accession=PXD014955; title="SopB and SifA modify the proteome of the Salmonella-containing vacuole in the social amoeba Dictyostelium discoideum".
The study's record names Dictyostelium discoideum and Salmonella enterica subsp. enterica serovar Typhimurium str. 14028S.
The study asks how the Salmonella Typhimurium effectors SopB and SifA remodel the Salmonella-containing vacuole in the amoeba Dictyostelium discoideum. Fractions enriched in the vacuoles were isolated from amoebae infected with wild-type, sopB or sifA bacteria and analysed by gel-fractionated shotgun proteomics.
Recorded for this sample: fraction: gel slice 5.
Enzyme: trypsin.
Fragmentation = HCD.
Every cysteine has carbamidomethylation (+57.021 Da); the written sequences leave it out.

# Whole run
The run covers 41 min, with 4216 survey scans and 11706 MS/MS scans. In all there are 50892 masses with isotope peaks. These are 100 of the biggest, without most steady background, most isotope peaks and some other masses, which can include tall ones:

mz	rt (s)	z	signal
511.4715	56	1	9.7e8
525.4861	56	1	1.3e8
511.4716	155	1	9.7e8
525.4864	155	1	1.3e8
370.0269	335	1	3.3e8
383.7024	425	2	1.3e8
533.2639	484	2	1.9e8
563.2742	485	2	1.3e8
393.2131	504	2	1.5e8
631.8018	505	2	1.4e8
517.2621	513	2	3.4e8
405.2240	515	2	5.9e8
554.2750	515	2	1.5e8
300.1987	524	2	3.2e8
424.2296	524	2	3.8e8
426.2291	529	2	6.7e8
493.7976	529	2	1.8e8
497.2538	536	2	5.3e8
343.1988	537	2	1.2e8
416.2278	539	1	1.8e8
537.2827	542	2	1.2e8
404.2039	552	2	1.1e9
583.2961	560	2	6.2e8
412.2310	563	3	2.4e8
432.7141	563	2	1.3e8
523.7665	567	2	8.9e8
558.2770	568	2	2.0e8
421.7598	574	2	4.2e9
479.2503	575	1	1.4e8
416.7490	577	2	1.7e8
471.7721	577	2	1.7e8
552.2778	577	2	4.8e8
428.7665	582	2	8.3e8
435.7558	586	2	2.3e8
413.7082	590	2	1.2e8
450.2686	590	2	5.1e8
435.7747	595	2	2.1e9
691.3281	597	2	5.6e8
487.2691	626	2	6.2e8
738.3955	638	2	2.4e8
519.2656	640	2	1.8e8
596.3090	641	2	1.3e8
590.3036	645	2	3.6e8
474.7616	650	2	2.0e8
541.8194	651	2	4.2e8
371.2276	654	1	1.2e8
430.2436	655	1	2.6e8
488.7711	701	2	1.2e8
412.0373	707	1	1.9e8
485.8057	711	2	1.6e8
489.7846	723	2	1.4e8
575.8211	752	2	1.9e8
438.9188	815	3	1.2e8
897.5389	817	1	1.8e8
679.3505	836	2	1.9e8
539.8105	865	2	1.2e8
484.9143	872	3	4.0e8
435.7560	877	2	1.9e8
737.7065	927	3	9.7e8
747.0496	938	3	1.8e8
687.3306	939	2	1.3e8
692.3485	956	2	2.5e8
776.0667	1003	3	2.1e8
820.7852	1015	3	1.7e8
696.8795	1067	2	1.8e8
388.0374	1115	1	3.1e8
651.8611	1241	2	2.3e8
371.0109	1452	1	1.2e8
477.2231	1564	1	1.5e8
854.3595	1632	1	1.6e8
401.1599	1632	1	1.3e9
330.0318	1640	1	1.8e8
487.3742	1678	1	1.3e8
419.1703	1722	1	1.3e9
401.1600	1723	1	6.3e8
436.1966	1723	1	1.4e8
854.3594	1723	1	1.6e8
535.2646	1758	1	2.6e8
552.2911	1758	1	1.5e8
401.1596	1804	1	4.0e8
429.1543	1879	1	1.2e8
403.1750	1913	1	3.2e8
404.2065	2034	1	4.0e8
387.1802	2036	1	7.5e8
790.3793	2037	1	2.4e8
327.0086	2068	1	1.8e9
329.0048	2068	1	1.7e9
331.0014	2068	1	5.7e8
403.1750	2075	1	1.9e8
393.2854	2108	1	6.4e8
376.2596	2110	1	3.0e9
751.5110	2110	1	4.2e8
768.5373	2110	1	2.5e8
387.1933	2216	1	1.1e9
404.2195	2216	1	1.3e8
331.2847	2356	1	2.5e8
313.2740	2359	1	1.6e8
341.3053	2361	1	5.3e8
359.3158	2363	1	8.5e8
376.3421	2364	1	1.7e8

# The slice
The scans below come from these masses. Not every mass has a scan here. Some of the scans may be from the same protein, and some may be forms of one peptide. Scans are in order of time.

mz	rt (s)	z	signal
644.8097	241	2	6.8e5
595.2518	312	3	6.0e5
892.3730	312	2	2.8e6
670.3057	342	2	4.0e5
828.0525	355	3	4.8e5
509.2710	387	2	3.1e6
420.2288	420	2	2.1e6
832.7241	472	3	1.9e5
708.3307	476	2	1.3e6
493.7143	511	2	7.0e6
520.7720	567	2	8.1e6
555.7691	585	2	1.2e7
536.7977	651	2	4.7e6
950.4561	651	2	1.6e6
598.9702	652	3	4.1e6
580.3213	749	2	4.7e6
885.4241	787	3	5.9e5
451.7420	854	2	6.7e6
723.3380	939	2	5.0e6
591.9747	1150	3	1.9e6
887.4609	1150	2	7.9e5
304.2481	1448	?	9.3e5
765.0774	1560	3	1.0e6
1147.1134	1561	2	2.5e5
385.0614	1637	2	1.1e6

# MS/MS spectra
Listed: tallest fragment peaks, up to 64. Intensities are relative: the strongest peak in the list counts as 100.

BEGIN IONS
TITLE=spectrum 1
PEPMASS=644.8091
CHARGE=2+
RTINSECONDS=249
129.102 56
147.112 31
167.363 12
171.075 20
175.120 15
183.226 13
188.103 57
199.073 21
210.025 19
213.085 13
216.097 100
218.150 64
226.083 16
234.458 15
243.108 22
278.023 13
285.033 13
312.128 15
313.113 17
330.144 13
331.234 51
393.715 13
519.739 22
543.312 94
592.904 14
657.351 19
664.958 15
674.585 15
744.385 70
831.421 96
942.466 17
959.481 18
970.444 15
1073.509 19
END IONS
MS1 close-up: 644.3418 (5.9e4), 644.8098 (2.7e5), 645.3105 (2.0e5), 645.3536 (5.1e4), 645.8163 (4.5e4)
Top candidate: NTNQSSNPDIAK (prob. 0.99)
Protein: LIM-type zinc finger-containing protein (DDB_G0290575, Q54FV6)
Assigned peaks: y(1)-18 = 129.102 | y(1) = 147.112 | a(2) = 188.103 | b(2)-17 = 199.073 | int. PD = 213.085 | b(2) = 216.097 | y(2) = 218.150 | int. NQ = 243.108 | b(3)-18 = 312.128 | b(3)-17 = 313.113 | b(3) = 330.144 | y(3) = 331.234 | y(5) = 543.312 | y(6) = 657.351 | y(7) = 744.385 | y(8) = 831.421 | y(9)-17 = 942.466 | y(9) = 959.481 | y(10) = 1073.509

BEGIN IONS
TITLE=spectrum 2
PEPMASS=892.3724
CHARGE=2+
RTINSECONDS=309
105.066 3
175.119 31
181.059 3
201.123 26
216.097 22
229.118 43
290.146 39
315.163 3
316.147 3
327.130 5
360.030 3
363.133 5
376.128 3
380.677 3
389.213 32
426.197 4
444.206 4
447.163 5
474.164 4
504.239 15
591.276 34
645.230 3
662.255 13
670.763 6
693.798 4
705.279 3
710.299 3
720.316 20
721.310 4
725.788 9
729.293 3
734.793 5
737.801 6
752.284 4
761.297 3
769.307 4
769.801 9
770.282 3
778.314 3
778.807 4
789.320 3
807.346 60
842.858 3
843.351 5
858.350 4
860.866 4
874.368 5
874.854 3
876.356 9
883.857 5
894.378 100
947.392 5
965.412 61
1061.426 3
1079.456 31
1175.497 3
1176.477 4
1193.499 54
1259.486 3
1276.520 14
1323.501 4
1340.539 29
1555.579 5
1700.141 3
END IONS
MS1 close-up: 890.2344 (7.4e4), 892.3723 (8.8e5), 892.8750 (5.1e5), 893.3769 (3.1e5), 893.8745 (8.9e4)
Top candidate: VESQM[Oxidation]NNASSESDVDR (prob. 0.99)
Protein: LIM-type zinc finger-containing protein (DDB_G0290575, Q54FV6)
Assigned peaks: y(1) = 175.119 | a(2) = 201.123 | int. SQ = 216.097 | b(2) = 229.118 | y(2) = 290.146 | b(3) = 316.147 | int. SQM[Oxidation] = 363.133 | int. M[Oxidation]NN = 376.128 | y(3) = 389.213 | b(4)-18 = 426.197 | b(4) = 444.206 | int. M[Oxidation]NNA = 447.163 | y(4) = 504.239 | y(5) = 591.276 | y(12)-17(2+) = 662.255 | y(12)(2+) = 670.763 | b(6) = 705.279 | y(6) = 720.316 | y(13)-18(2+) = 725.788 | y(13)(2+) = 734.793 | y(14)-18(2+) = 769.307 | y(14)-17(2+) = 769.801 | y(14)(2+) = 778.314 | y(7) = 807.346 | y(8)-18 = 876.356 | prec-17(2+) = 883.857 | y(8) = 894.378 | y(9)-18 = 947.392 | y(9) = 965.412 | y(10) = 1079.456 | y(11)-18 = 1175.497 | y(11)-17 = 1176.477 | y(11) = 1193.499 | y(12)-17 = 1323.501 | y(12) = 1340.539

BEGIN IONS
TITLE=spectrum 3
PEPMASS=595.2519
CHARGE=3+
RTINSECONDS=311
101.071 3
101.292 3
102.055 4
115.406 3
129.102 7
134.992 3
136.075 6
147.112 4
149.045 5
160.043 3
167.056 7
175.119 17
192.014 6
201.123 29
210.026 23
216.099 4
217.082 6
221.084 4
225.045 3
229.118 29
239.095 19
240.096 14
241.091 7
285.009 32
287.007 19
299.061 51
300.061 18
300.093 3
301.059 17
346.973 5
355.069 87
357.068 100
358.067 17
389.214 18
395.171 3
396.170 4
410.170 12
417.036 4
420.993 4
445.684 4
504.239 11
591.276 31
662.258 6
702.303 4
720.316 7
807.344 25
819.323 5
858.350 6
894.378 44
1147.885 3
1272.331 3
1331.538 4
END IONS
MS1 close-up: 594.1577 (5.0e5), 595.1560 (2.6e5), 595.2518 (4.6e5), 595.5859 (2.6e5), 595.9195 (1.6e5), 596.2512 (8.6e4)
The same neutral mass as scan 2, in a different charge state and at about the same time. Recurring here: that scan's b(2), y(1), y(3), y(4), y(5), y(6), y(7) and y(8).
Top candidate: VESQM[Oxidation]NNASSESDVDR (prob. 0.99)
Protein: LIM-type zinc finger-containing protein (DDB_G0290575, Q54FV6)
Assigned peaks: imm Q = 101.071 | imm E = 102.055 | y(1) = 175.119 | a(2) = 201.123 | b(2) = 229.118 | y(3) = 389.214 | y(7)-18(2+) = 395.171 | y(4) = 504.239 | y(5) = 591.276 | y(12)-17(2+) = 662.258 | y(6)-18 = 702.303 | y(6) = 720.316 | y(7) = 807.344 | b(7) = 819.323 | y(8) = 894.378 | b(13)-64 = 1331.538

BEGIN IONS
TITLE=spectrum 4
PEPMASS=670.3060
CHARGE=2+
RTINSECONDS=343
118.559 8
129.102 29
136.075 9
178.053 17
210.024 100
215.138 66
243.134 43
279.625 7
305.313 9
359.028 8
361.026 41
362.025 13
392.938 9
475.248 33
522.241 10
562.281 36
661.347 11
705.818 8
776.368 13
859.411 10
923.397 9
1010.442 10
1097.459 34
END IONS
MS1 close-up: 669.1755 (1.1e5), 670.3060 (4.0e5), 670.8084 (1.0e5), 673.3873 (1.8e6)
Top candidate: LESSM[Oxidation]DVSPSSGK (prob. 0.99)
Protein: Uncharacterized protein DDB_G0289357 (DDB_G0289357, Q54HM2)
Assigned peaks: y(1)-18 = 129.102 | a(2) = 215.138 | b(2) = 243.134 | y(5) = 475.248 | y(6) = 562.281 | y(7) = 661.347 | y(8) = 776.368 | y(9)-64 = 859.411 | y(9) = 923.397 | y(10) = 1010.442 | y(11) = 1097.459

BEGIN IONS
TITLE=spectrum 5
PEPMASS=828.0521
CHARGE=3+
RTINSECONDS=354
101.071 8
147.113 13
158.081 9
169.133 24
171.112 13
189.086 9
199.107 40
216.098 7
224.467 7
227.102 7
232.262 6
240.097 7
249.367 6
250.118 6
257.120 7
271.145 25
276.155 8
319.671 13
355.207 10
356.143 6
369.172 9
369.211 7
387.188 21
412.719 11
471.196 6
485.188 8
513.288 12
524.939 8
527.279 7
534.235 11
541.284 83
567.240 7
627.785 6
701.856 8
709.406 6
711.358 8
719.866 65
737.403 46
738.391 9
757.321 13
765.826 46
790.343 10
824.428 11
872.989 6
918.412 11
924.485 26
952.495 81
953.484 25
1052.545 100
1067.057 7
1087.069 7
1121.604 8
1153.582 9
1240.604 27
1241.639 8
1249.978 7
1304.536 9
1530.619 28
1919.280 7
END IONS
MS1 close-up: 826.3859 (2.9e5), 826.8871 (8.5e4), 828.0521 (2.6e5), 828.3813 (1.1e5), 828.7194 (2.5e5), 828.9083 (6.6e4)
Top candidate: RQQQPVSQPEEEQQQQEEEK (prob. 0.99)
Protein: LIM-type zinc finger-containing protein (DDB_G0290575, Q54FV6)
Assigned peaks: imm Q = 101.071 | y(1) = 147.113 | int. PE-28 = 199.107 | int. SQ = 216.098 | int. PE = 227.102 | b(4)(2+) = 271.145 | y(2) = 276.155 | b(5)(2+) = 319.671 | int. PEE = 356.143 | b(6)(2+) = 369.211 | y(3)-18 = 387.188 | b(7)(2+) = 412.719 | int. PEEE = 485.188 | a(4) = 513.288 | y(4) = 534.235 | b(4) = 541.284 | a(6) = 709.406 | b(6) = 737.403 | y(12)-17(2+) = 757.321 | y(12)(2+) = 765.826 | y(6) = 790.343 | b(7) = 824.428 | y(7) = 918.412 | b(8) = 952.495 | y(10) = 1304.536

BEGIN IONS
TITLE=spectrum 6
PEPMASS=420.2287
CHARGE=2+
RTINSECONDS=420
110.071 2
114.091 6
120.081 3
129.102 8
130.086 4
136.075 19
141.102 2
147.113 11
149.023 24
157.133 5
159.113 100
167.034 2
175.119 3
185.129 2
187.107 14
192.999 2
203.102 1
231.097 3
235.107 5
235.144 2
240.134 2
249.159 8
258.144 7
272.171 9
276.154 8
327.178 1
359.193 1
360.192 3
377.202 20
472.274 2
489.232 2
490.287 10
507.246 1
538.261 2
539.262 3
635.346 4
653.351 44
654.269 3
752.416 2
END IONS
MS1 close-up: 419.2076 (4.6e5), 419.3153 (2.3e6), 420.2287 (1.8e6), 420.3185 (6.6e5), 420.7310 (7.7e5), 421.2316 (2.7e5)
Top candidate: SVYLTEK (prob. 0.99)
Protein: LIM-type zinc finger-containing protein (DDB_G0290575, Q54FV6)
Assigned peaks: y(1)-18 = 129.102 | y(1)-17 = 130.086 | imm Y = 136.075 | y(1) = 147.113 | a(2) = 159.113 | b(2) = 187.107 | int. TE-28 = 203.102 | int. TE = 231.097 | y(2)-18 = 258.144 | y(2) = 276.154 | y(5)(2+) = 327.178 | y(3)-18 = 359.193 | y(3) = 377.202 | y(4)-18 = 472.274 | y(4) = 490.287 | int. YLTE = 507.246 | y(5) = 653.351 | y(6) = 752.416

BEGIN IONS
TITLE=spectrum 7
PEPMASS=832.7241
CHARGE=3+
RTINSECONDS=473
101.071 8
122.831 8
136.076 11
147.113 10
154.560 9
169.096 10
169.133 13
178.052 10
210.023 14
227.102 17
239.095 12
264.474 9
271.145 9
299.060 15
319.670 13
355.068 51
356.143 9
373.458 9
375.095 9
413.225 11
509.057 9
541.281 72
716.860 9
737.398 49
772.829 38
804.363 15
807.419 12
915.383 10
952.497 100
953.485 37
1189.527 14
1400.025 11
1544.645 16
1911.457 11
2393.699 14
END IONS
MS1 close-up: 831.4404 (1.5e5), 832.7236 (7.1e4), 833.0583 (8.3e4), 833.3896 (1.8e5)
Top candidate: RQQQPVSQPEEEQQQQE[Methyl]EEK (prob. 0.10) / RQQQPVSQPEEEQQQQEE[Methyl]EK (prob. 0.10) / RQQQPVSQPEEEQQQQEEE[Methyl]K (prob. 0.10)
Same sequence; the site is what is uncertain.
Protein: LIM-type zinc finger-containing protein (DDB_G0290575, Q54FV6), if the peptide is right
Assigned peaks for the first candidate: imm Q = 101.071 | y(1) = 147.113 | int. PE = 227.102 | b(4)(2+) = 271.145 | b(5)(2+) = 319.670 | int. PEE = 356.143 | b(3) = 413.225 | b(4) = 541.281 | b(6) = 737.398 | y(12)(2+) = 772.829 | y(6) = 804.363 | b(7)-17 = 807.419 | y(7)-17 = 915.383 | b(8) = 952.497 | y(9) = 1189.527 | y(12) = 1544.645

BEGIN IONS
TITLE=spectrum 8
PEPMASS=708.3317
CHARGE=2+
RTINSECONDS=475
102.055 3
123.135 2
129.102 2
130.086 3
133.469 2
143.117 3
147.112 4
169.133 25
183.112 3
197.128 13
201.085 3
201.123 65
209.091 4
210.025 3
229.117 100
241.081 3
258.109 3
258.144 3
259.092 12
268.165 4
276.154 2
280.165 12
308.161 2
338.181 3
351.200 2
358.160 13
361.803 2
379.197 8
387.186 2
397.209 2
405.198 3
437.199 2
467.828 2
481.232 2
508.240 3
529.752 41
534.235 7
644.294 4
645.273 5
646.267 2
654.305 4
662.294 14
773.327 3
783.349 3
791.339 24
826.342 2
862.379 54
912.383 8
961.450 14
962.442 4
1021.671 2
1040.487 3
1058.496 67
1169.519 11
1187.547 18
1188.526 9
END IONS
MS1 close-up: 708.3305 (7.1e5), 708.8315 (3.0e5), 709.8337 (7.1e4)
Top candidate: VEEPVAEQEEEK (prob. 0.99)
Protein: LIM-type zinc finger-containing protein (DDB_G0290575, Q54FV6)
Assigned peaks: imm E = 102.055 | y(1)-18 = 129.102 | y(1)-17 = 130.086 | y(1) = 147.112 | int. PV-28 = 169.133 | int. PV = 197.128 | int. AE = 201.085 | a(2) = 201.123 | b(2) = 229.117 | int. EE-18 = 241.081 | int. EQ = 258.109 | y(2)-18 = 258.144 | int. EE = 259.092 | int. PVA = 268.165 | y(2) = 276.154 | b(3) = 358.160 | y(3)-18 = 387.186 | int. EPVA = 397.209 | y(3) = 405.198 | b(4)-18 = 437.199 | y(8)(2+) = 481.232 | y(9)(2+) = 529.752 | y(4) = 534.235 | y(5)-18 = 644.294 | y(5)-17 = 645.273 | int. PVAEQE = 654.305 | y(5) = 662.294 | y(6)-18 = 773.327 | y(6) = 791.339 | y(7) = 862.379 | y(8) = 961.450 | y(9)-18 = 1040.487 | y(9) = 1058.496 | y(10)-18 = 1169.519 | y(10) = 1187.547

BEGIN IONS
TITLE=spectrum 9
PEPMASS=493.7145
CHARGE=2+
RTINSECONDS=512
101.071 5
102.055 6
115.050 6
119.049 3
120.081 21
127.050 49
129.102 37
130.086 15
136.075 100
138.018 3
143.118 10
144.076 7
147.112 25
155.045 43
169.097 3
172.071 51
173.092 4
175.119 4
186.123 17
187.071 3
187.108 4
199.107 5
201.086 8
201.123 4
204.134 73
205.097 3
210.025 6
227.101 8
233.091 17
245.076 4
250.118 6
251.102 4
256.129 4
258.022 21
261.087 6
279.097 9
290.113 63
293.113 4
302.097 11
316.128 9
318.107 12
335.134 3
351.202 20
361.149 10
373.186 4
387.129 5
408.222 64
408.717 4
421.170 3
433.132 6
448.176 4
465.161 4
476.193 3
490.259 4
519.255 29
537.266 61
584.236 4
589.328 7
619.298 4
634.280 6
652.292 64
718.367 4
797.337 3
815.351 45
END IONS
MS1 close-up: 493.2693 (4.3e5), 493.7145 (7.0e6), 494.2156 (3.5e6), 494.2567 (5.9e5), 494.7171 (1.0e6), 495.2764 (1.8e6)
Top candidate: GNYDEGFGK (prob. 0.99)
Protein: LIM-type zinc finger-containing protein (DDB_G0290575, Q54FV6)
Assigned peaks: imm E = 102.055 | imm F = 120.081 | y(1)-18 = 129.102 | y(1)-17 = 130.086 | imm Y = 136.075 | a(2) = 144.076 | y(1) = 147.112 | b(2)-17 = 155.045 | b(2) = 172.071 | y(2)-18 = 186.123 | int. EG = 187.071 | y(2)-17 = 187.108 | y(2) = 204.134 | int. GF = 205.097 | int. DE = 245.076 | int. YD-28 = 251.102 | int. YD = 279.097 | int. DEG = 302.097 | b(3)-17 = 318.107 | b(3) = 335.134 | y(3) = 351.202 | y(4) = 408.222 | b(4)-17 = 433.132 | int. YDEG = 465.161 | y(5)-18 = 519.255 | y(5) = 537.266 | y(6)-18 = 634.280 | y(6) = 652.292 | y(7)-18 = 797.337 | y(7) = 815.351

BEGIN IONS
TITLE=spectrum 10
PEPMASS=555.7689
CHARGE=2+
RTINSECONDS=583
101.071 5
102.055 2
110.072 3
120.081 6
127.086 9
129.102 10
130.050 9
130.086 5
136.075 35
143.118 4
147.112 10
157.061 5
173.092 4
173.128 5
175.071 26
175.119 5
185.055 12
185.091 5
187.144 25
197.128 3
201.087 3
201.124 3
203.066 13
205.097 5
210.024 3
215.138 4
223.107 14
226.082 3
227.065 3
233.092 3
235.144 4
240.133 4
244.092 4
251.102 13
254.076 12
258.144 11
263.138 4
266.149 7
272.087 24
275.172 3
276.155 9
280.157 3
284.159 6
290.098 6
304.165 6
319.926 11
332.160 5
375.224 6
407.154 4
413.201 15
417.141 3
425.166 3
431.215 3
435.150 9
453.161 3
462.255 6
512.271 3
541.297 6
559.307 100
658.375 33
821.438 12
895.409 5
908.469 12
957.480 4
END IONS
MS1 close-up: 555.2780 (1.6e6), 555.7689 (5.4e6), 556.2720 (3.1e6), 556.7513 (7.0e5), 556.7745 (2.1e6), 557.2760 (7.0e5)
Top candidate: DSSYVPSVEK (prob. 0.99)
Protein: LIM-type zinc finger-containing protein (DDB_G0290575, Q54FV6)
Assigned peaks: imm E = 102.055 | y(1)-18 = 129.102 | y(1)-17 = 130.086 | imm Y = 136.075 | y(1) = 147.112 | a(2) = 175.071 | b(2)-18 = 185.055 | int. PS = 185.091 | int. VP = 197.128 | b(2) = 203.066 | int. SY-28 = 223.107 | int. SY-18 = 233.092 | int. YV-28 = 235.144 | int. SY = 251.102 | y(2)-18 = 258.144 | int. YV = 263.138 | int. VPS-18 = 266.149 | b(3)-18 = 272.087 | y(2) = 276.155 | y(5)(2+) = 280.157 | int. VPS = 284.159 | b(3) = 290.098 | y(3) = 375.224 | int. PSVE = 413.201 | a(4) = 425.166 | b(4)-18 = 435.150 | b(4) = 453.161 | y(4) = 462.255 | y(5)-18 = 541.297 | y(5) = 559.307 | y(6) = 658.375 | y(7) = 821.438 | y(8) = 908.469

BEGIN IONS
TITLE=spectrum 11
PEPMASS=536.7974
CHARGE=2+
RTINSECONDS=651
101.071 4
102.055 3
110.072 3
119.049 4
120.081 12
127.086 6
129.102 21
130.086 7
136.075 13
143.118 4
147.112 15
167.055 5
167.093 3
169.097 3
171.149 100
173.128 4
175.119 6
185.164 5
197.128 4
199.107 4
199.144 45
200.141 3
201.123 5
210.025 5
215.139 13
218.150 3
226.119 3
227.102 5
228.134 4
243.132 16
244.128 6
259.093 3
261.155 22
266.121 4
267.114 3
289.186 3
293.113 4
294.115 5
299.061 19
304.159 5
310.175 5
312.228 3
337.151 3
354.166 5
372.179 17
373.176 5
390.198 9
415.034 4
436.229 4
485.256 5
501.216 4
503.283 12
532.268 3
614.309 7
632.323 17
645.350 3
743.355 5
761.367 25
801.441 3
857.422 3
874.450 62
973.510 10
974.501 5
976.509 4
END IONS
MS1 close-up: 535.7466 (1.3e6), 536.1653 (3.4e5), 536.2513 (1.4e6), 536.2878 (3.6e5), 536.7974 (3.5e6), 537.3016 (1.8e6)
Top candidate: VVLEELENK (prob. 0.99)
Protein: LIM-type zinc finger-containing protein (DDB_G0290575, Q54FV6)
Assigned peaks: imm E = 102.055 | y(1)-18 = 129.102 | y(1)-17 = 130.086 | y(1) = 147.112 | a(2) = 171.149 | b(2) = 199.144 | int. LE-28 = 215.139 | int. LE = 243.132 | y(2)-17 = 244.128 | int. EE = 259.093 | y(2) = 261.155 | b(3) = 312.228 | y(6)-18(2+) = 372.179 | y(3) = 390.198 | int. LEEL = 485.256 | int. EELE = 501.216 | y(4) = 503.283 | y(5)-18 = 614.309 | y(5) = 632.323 | y(6)-18 = 743.355 | y(6) = 761.367 | y(7)-17 = 857.422 | y(7) = 874.450 | y(8) = 973.510

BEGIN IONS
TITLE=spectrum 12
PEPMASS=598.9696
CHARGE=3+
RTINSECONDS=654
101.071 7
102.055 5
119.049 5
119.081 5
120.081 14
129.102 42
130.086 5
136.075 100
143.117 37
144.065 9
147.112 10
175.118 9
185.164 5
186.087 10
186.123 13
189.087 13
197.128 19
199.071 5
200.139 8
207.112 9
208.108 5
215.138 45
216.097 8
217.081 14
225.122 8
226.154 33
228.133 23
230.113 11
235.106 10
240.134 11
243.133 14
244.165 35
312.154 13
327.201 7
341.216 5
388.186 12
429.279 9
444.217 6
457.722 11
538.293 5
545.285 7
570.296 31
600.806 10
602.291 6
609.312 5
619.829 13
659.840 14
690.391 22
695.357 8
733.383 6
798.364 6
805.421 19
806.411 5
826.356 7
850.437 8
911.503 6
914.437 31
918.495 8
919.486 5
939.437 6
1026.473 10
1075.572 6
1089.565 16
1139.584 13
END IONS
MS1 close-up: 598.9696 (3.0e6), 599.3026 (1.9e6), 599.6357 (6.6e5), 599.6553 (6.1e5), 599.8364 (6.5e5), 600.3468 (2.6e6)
Top candidate: ELYATQGNLDGGFGKPK (prob. 0.99)
Protein: LIM-type zinc finger-containing protein (DDB_G0290575, Q54FV6)
Assigned peaks: imm Q = 101.071 | a(1) = 102.055 | imm F = 120.081 | y(1)-18 = 129.102 | y(1)-17 = 130.086 | imm Y = 136.075 | y(1) = 147.112 | int. QG = 186.087 | int. GK = 186.123 | int. NL-28 = 200.139 | int. YA-28 = 207.112 | a(2) = 215.138 | b(2)-18 = 225.122 | y(2)-18 = 226.154 | int. NL = 228.133 | int. TQ = 230.113 | int. YA = 235.106 | b(2) = 243.133 | y(2) = 244.165 | b(3)-18 = 388.186 | y(4) = 429.279 | y(11)(2+) = 545.285 | y(12)-17(2+) = 600.806 | y(12)(2+) = 609.312 | y(13)(2+) = 659.840 | y(7) = 690.391 | y(14)(2+) = 695.357 | y(8) = 805.421 | y(9) = 918.495 | y(11) = 1089.565

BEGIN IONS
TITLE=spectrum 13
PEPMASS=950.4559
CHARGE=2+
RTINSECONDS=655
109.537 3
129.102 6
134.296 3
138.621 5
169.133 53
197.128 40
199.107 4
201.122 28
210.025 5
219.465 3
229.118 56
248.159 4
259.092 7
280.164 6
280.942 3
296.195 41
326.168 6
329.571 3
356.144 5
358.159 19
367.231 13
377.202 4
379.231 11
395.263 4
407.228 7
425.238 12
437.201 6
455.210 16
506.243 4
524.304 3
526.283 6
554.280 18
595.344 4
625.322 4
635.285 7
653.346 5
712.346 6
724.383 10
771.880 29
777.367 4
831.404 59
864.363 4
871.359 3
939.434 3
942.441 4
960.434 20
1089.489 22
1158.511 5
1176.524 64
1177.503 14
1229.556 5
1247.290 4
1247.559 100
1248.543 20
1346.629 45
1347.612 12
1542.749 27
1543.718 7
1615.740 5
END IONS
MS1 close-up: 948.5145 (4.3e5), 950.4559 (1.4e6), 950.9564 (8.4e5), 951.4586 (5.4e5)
Top candidate: VEEPVVASEEPVEEETK (prob. 0.99)
Protein: LIM-type zinc finger-containing protein (DDB_G0290575, Q54FV6)
Assigned peaks: y(1)-18 = 129.102 | int. PV-28 = 169.133 | int. PV = 197.128 | a(2) = 201.122 | b(2) = 229.118 | y(2) = 248.159 | int. EE = 259.092 | int. PVV = 296.195 | int. EPV = 326.168 | int. EEP = 356.144 | b(3) = 358.159 | int. PVVA = 367.231 | y(3) = 377.202 | int. EPVV = 425.238 | b(4)-18 = 437.201 | b(4) = 455.210 | y(4) = 506.243 | a(5) = 526.283 | b(5) = 554.280 | y(5) = 635.285 | b(6) = 653.346 | b(7) = 724.383 | y(14)(2+) = 771.880 | y(7) = 831.404 | y(8)-18 = 942.441 | y(9) = 1089.489 | y(10)-18 = 1158.511 | y(10) = 1176.524 | y(11)-18 = 1229.556 | y(11) = 1247.559 | y(12) = 1346.629 | y(14) = 1542.749

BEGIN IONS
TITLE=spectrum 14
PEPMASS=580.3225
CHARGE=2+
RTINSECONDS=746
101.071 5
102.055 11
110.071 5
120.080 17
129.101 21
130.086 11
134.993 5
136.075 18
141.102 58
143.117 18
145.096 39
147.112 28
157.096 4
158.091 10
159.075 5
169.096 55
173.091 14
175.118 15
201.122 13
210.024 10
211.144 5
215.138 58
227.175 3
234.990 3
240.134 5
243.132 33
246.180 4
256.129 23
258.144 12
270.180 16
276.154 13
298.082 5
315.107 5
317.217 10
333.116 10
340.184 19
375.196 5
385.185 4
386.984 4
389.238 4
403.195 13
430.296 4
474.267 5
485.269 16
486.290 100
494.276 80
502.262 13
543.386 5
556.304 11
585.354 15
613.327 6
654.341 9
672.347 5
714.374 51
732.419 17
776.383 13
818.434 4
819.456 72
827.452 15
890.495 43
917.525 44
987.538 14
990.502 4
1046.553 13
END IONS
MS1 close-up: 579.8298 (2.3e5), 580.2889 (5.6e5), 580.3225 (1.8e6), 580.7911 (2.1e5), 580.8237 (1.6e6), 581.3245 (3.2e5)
Top candidate: TAPASFVPLEK (prob. 0.99)
Protein: LIM-type zinc finger-containing protein (DDB_G0290575, Q54FV6)
Assigned peaks: imm E = 102.055 | imm F = 120.080 | y(1)-18 = 129.101 | y(1)-17 = 130.086 | int. AP-28 = 141.102 | a(2) = 145.096 | y(1) = 147.112 | int. AS = 159.075 | int. AP = 169.096 | b(2) = 173.091 | int. PL = 211.144 | int. LE-28 = 215.138 | int. APA = 240.134 | int. LE = 243.132 | int. PAS = 256.129 | y(2)-18 = 258.144 | y(2) = 276.154 | int. PLE = 340.184 | y(3) = 389.238 | int. PASF = 403.195 | y(9)-18(2+) = 485.269 | y(4) = 486.290 | y(9)(2+) = 494.276 | int. PASFV = 502.262 | y(5) = 585.354 | y(6) = 732.419 | y(7) = 819.456 | y(8) = 890.495 | y(9) = 987.538

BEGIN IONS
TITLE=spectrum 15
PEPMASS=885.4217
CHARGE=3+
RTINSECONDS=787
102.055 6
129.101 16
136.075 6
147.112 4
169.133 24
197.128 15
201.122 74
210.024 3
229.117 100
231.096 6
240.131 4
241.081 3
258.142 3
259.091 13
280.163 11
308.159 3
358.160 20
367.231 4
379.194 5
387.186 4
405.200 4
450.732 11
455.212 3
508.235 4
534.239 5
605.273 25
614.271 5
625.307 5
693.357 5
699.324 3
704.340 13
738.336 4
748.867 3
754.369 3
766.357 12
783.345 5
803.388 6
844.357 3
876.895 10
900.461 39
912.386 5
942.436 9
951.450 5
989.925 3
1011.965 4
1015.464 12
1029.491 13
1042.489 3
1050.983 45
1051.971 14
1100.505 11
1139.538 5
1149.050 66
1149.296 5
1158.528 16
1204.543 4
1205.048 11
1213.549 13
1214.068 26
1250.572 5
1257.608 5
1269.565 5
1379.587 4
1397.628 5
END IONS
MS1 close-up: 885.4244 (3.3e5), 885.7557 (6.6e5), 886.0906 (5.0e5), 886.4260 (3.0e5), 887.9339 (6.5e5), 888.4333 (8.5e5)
Compared with scan 8, the neutral mass is about 1238.59 Da heavier. Shared peaks include that scan's b(2), b(3), y(1), y(3) and y(4). Moved by the same mass, divided by the ion's charge: scan 8's y(8)(2+) to 1100.505 (y(19)(2+) here), y(9)(2+) to 1149.050 (y(20)(2+) here).
Top candidate: VEEPVAEQEEEKVEEPVVAEEEK (prob. 0.99)
Protein: LIM-type zinc finger-containing protein (DDB_G0290575, Q54FV6)
Assigned peaks: imm E = 102.055 | y(1)-18 = 129.101 | y(1) = 147.112 | int. PV-28 = 169.133 | int. PV = 197.128 | a(2) = 201.122 | b(2) = 229.117 | int. EE-28 = 231.096 | int. EE-18 = 241.081 | y(2)-18 = 258.142 | int. EE = 259.091 | b(3) = 358.160 | int. PVVA = 367.231 | y(3)-18 = 387.186 | y(3) = 405.200 | y(8)(2+) = 450.732 | b(4) = 455.212 | y(4) = 534.239 | y(5) = 605.273 | b(6) = 625.307 | y(12)(2+) = 693.357 | b(12)(2+) = 699.324 | y(6) = 704.340 | b(13)(2+) = 748.867 | b(7) = 754.369 | y(8) = 900.461 | y(16)-17(2+) = 942.436 | y(17)(2+) = 1015.464 | y(9) = 1029.491 | y(18)-17(2+) = 1042.489 | y(18)(2+) = 1050.983 | y(19)(2+) = 1100.505 | y(20)(2+) = 1149.050 | y(10) = 1158.528 | y(21)-18(2+) = 1204.543 | y(21)-17(2+) = 1205.048 | y(21)(2+) = 1213.549 | y(11) = 1257.608 | b(11) = 1269.565 | b(12) = 1397.628

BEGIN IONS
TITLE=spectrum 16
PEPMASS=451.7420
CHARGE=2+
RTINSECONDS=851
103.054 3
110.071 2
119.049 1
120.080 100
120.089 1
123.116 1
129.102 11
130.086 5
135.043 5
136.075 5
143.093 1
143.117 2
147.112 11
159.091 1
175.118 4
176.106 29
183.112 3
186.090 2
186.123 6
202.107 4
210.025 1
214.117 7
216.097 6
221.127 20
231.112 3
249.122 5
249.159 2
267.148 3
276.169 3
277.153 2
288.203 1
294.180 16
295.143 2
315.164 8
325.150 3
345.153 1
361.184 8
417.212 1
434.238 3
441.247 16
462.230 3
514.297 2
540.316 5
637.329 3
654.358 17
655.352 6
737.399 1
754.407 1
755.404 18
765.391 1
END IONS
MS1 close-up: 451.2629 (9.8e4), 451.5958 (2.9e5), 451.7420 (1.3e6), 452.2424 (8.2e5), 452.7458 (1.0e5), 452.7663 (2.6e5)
Top candidate: FTNVFFK (prob. 0.99)
Protein: Polyadenylate-binding protein 1-A (pabpc1A, Q54BM2)
Assigned peaks: imm F = 120.080 | y(1)-18 = 129.102 | y(1)-17 = 130.086 | y(1) = 147.112 | int. NV-28 = 186.123 | int. NV = 214.117 | int. TN = 216.097 | a(2) = 221.127 | b(2)-18 = 231.112 | b(2) = 249.122 | int. FF-28 = 267.148 | y(2)-18 = 276.169 | y(2)-17 = 277.153 | y(2) = 294.180 | int. FF = 295.143 | int. TNV = 315.164 | b(3)-18 = 345.153 | int. NVF = 361.184 | a(4) = 434.238 | y(3) = 441.247 | b(4) = 462.230 | y(4) = 540.316 | y(5)-17 = 637.329 | y(5) = 654.358 | y(6)-18 = 737.399 | y(6) = 755.404

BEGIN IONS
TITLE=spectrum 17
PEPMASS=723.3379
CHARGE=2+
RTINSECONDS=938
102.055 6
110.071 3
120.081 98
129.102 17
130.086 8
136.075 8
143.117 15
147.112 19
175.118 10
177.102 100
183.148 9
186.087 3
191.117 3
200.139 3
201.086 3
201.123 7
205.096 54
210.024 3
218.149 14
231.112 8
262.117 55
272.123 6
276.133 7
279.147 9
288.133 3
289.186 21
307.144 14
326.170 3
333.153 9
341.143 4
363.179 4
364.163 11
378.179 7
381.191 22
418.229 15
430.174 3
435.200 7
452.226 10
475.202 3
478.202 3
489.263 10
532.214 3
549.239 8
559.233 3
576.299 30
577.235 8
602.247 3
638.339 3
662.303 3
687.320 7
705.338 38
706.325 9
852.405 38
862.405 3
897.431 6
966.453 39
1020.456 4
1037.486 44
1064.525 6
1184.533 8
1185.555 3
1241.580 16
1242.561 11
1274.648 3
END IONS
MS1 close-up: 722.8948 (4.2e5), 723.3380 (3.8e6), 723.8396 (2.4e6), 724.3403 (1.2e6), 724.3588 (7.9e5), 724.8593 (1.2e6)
Top candidate: GFGFANFESAEAAK (prob. 0.99)
Protein: Polyadenylate-binding protein 1-A (pabpc1A, Q54BM2)
Assigned peaks: imm E = 102.055 | imm F = 120.081 | y(1)-18 = 129.102 | y(1)-17 = 130.086 | y(1) = 147.112 | a(2) = 177.102 | int. AN = 186.087 | y(2)-18 = 200.139 | int. AE = 201.086 | y(2)-17 = 201.123 | b(2) = 205.096 | y(2) = 218.149 | b(3) = 262.117 | int. AEA = 272.123 | int. GFA = 276.133 | y(3) = 289.186 | int. FAN = 333.153 | y(4) = 418.229 | y(5) = 489.263 | y(6) = 576.299 | b(6)-17 = 577.235 | y(7) = 705.338 | y(8) = 852.405 | y(9) = 966.453 | y(10)-17 = 1020.456 | y(10) = 1037.486 | y(12) = 1241.580

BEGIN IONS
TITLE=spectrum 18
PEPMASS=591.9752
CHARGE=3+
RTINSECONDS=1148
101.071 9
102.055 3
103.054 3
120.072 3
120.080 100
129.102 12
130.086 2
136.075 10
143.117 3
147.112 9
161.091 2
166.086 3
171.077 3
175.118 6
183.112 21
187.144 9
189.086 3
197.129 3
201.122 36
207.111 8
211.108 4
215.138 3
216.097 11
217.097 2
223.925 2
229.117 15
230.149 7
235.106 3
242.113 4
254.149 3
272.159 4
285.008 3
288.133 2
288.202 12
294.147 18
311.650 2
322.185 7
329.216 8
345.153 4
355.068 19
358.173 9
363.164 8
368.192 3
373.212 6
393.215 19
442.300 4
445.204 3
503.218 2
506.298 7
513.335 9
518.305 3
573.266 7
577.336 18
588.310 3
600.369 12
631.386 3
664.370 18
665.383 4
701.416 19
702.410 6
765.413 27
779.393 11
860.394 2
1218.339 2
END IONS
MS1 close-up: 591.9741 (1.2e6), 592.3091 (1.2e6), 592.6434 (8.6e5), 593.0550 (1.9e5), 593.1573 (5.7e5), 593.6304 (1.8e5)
Top candidate: EVFSQFGTITSAIVM[Oxidation]K (prob. 0.99)
Protein: Polyadenylate-binding protein 1-A (pabpc1A, Q54BM2)
Assigned peaks: imm Q = 101.071 | a(1) = 102.055 | imm F = 120.080 | y(1)-18 = 129.102 | y(1)-17 = 130.086 | y(1) = 147.112 | int. TS-28 = 161.091 | int. TS-18 = 171.077 | int. TI-28 = 187.144 | int. TS = 189.086 | int. TI-18 = 197.129 | a(2) = 201.122 | int. FS-28 = 207.111 | b(2)-18 = 211.108 | int. TI = 215.138 | int. SQ = 216.097 | int. FS-18 = 217.097 | b(2) = 229.117 | y(2)-64 = 230.149 | int. FS = 235.106 | int. GTI-18 = 254.149 | int. GTI = 272.159 | y(2) = 294.147 | y(3)-64 = 329.216 | int. FSQ-18 = 345.153 | b(3)-18 = 358.173 | int. FSQ = 363.164 | y(3) = 393.215 | y(4)-64 = 442.300 | b(4)-18 = 445.204 | y(4) = 506.298 | y(5)-64 = 513.335 | b(5)-18 = 573.266 | y(5) = 577.336 | y(6)-64 = 600.369 | y(6) = 664.370 | y(7)-64 = 701.416 | y(7) = 765.413

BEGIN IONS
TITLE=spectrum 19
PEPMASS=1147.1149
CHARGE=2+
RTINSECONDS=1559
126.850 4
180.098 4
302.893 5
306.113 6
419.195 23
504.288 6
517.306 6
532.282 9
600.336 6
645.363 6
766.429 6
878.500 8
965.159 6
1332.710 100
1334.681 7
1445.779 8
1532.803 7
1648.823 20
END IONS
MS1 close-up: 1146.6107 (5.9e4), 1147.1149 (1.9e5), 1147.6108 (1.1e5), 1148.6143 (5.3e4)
Top candidate: ITGM[Oxidation]LLDSLPVEELFTLTQR at M+1 (prob. 0.90)
Protein: Polyadenylate-binding protein 1-A (pabpc1A, Q54BM2)
Assigned peaks: int. TGM[Oxidation] = 306.113 | b(4) = 419.195 | y(4) = 517.306 | b(5) = 532.282 | y(5)-18 = 600.336 | b(6) = 645.363 | y(7) = 878.500 | y(11) = 1332.710 | y(12) = 1445.779 | y(13) = 1532.803

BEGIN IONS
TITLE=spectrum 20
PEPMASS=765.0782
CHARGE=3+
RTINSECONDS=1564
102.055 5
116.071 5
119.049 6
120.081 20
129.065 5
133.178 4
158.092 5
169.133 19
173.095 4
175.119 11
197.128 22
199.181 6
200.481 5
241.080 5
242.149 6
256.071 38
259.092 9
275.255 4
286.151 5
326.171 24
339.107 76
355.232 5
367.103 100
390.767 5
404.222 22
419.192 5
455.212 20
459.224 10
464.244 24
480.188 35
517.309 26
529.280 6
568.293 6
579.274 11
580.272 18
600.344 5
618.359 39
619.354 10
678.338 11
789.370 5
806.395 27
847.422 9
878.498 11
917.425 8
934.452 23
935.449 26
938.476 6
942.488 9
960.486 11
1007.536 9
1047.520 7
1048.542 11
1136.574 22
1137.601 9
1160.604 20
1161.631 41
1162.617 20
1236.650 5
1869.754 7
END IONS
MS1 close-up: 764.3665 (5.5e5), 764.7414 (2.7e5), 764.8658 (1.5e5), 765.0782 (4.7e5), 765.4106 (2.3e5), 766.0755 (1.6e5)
Top candidate: ITGM[Oxidation]LLDSLPVEELFTLTQR at M+1 (prob. 0.90)
Protein: Polyadenylate-binding protein 1-A (pabpc1A, Q54BM2)
Assigned peaks: imm E = 102.055 | imm F = 120.081 | y(1)-17 = 158.092 | y(1) = 175.119 | b(2)-18 = 197.128 | y(2)-17 = 286.151 | int. PVE = 326.171 | y(3) = 404.222 | b(4) = 419.192 | int. PVEE = 455.212 | y(4) = 517.309 | int. PVEEL = 568.293 | y(5)-18 = 600.344 | y(5) = 618.359 | b(8) = 847.422 | y(7) = 878.498 | b(9)-18 = 942.488 | b(9) = 960.486 | y(8) = 1007.536 | y(9) = 1136.574

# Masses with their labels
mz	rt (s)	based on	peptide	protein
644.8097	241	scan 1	NTNQSSNPDIAK	LIM-type zinc finger-containing protein (Q54FV6)
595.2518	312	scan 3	VESQM[Oxidation]NNASSESDVDR	LIM-type zinc finger-containing protein (Q54FV6)
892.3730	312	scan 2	VESQM[Oxidation]NNASSESDVDR	LIM-type zinc finger-containing protein (Q54FV6)
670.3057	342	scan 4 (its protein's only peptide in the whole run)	LESSM[Oxidation]DVSPSSGK	DDB_G0289357 (rests on one peptide)
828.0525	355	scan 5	RQQQPVSQPEEEQQQQEEEK	LIM-type zinc finger-containing protein (Q54FV6)
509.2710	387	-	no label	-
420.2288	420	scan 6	SVYLTEK	LIM-type zinc finger-containing protein (Q54FV6)
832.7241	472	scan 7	RQQQPVSQPEEEQQQQE[Methyl]EEK (only a guess)	LIM-type zinc finger-containing protein (Q54FV6), if the peptide is right
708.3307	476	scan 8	VEEPVAEQEEEK	LIM-type zinc finger-containing protein (Q54FV6)
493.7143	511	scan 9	GNYDEGFGK	LIM-type zinc finger-containing protein (Q54FV6)
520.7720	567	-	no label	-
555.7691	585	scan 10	DSSYVPSVEK	LIM-type zinc finger-containing protein (Q54FV6)
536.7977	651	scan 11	VVLEELENK	LIM-type zinc finger-containing protein (Q54FV6)
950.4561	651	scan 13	VEEPVVASEEPVEEETK	LIM-type zinc finger-containing protein (Q54FV6)
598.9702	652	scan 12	ELYATQGNLDGGFGKPK	LIM-type zinc finger-containing protein (Q54FV6)
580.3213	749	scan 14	TAPASFVPLEK	LIM-type zinc finger-containing protein (Q54FV6)
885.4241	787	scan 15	VEEPVAEQEEEKVEEPVVAEEEK	LIM-type zinc finger-containing protein (Q54FV6)
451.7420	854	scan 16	FTNVFFK	pabpc1A
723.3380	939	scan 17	GFGFANFESAEAAK	pabpc1A
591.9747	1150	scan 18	EVFSQFGTITSAIVM[Oxidation]K	pabpc1A
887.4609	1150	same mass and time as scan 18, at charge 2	EVFSQFGTITSAIVM[Oxidation]K	pabpc1A
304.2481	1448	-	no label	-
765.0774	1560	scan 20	ITGM[Oxidation]LLDSLPVEELFTLTQR at M+1	pabpc1A
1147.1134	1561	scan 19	ITGM[Oxidation]LLDSLPVEELFTLTQR at M+1	pabpc1A
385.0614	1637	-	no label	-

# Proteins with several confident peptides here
- Scans 1, 2, 3, 5, 6, 8, 9, 10, 11, 12, 13, 14 and 15: 12 peptides of LIM-type zinc finger-containing protein (DDB_G0290575, Q54FV6). These scans cover residues 75-83, 216-226, 233-244, 260-275, 312-328, 344-369, 383-402, 418-440 and 451-467 of its 472 residues. Scan 7 may belong here too.
- Scans 16, 17, 18, 19 and 20: 4 peptides of Polyadenylate-binding protein 1-A (pabpc1A, Q54BM2). These scans cover residues 187-193, 229-242, 302-317 and 528-547 of its 565 residues.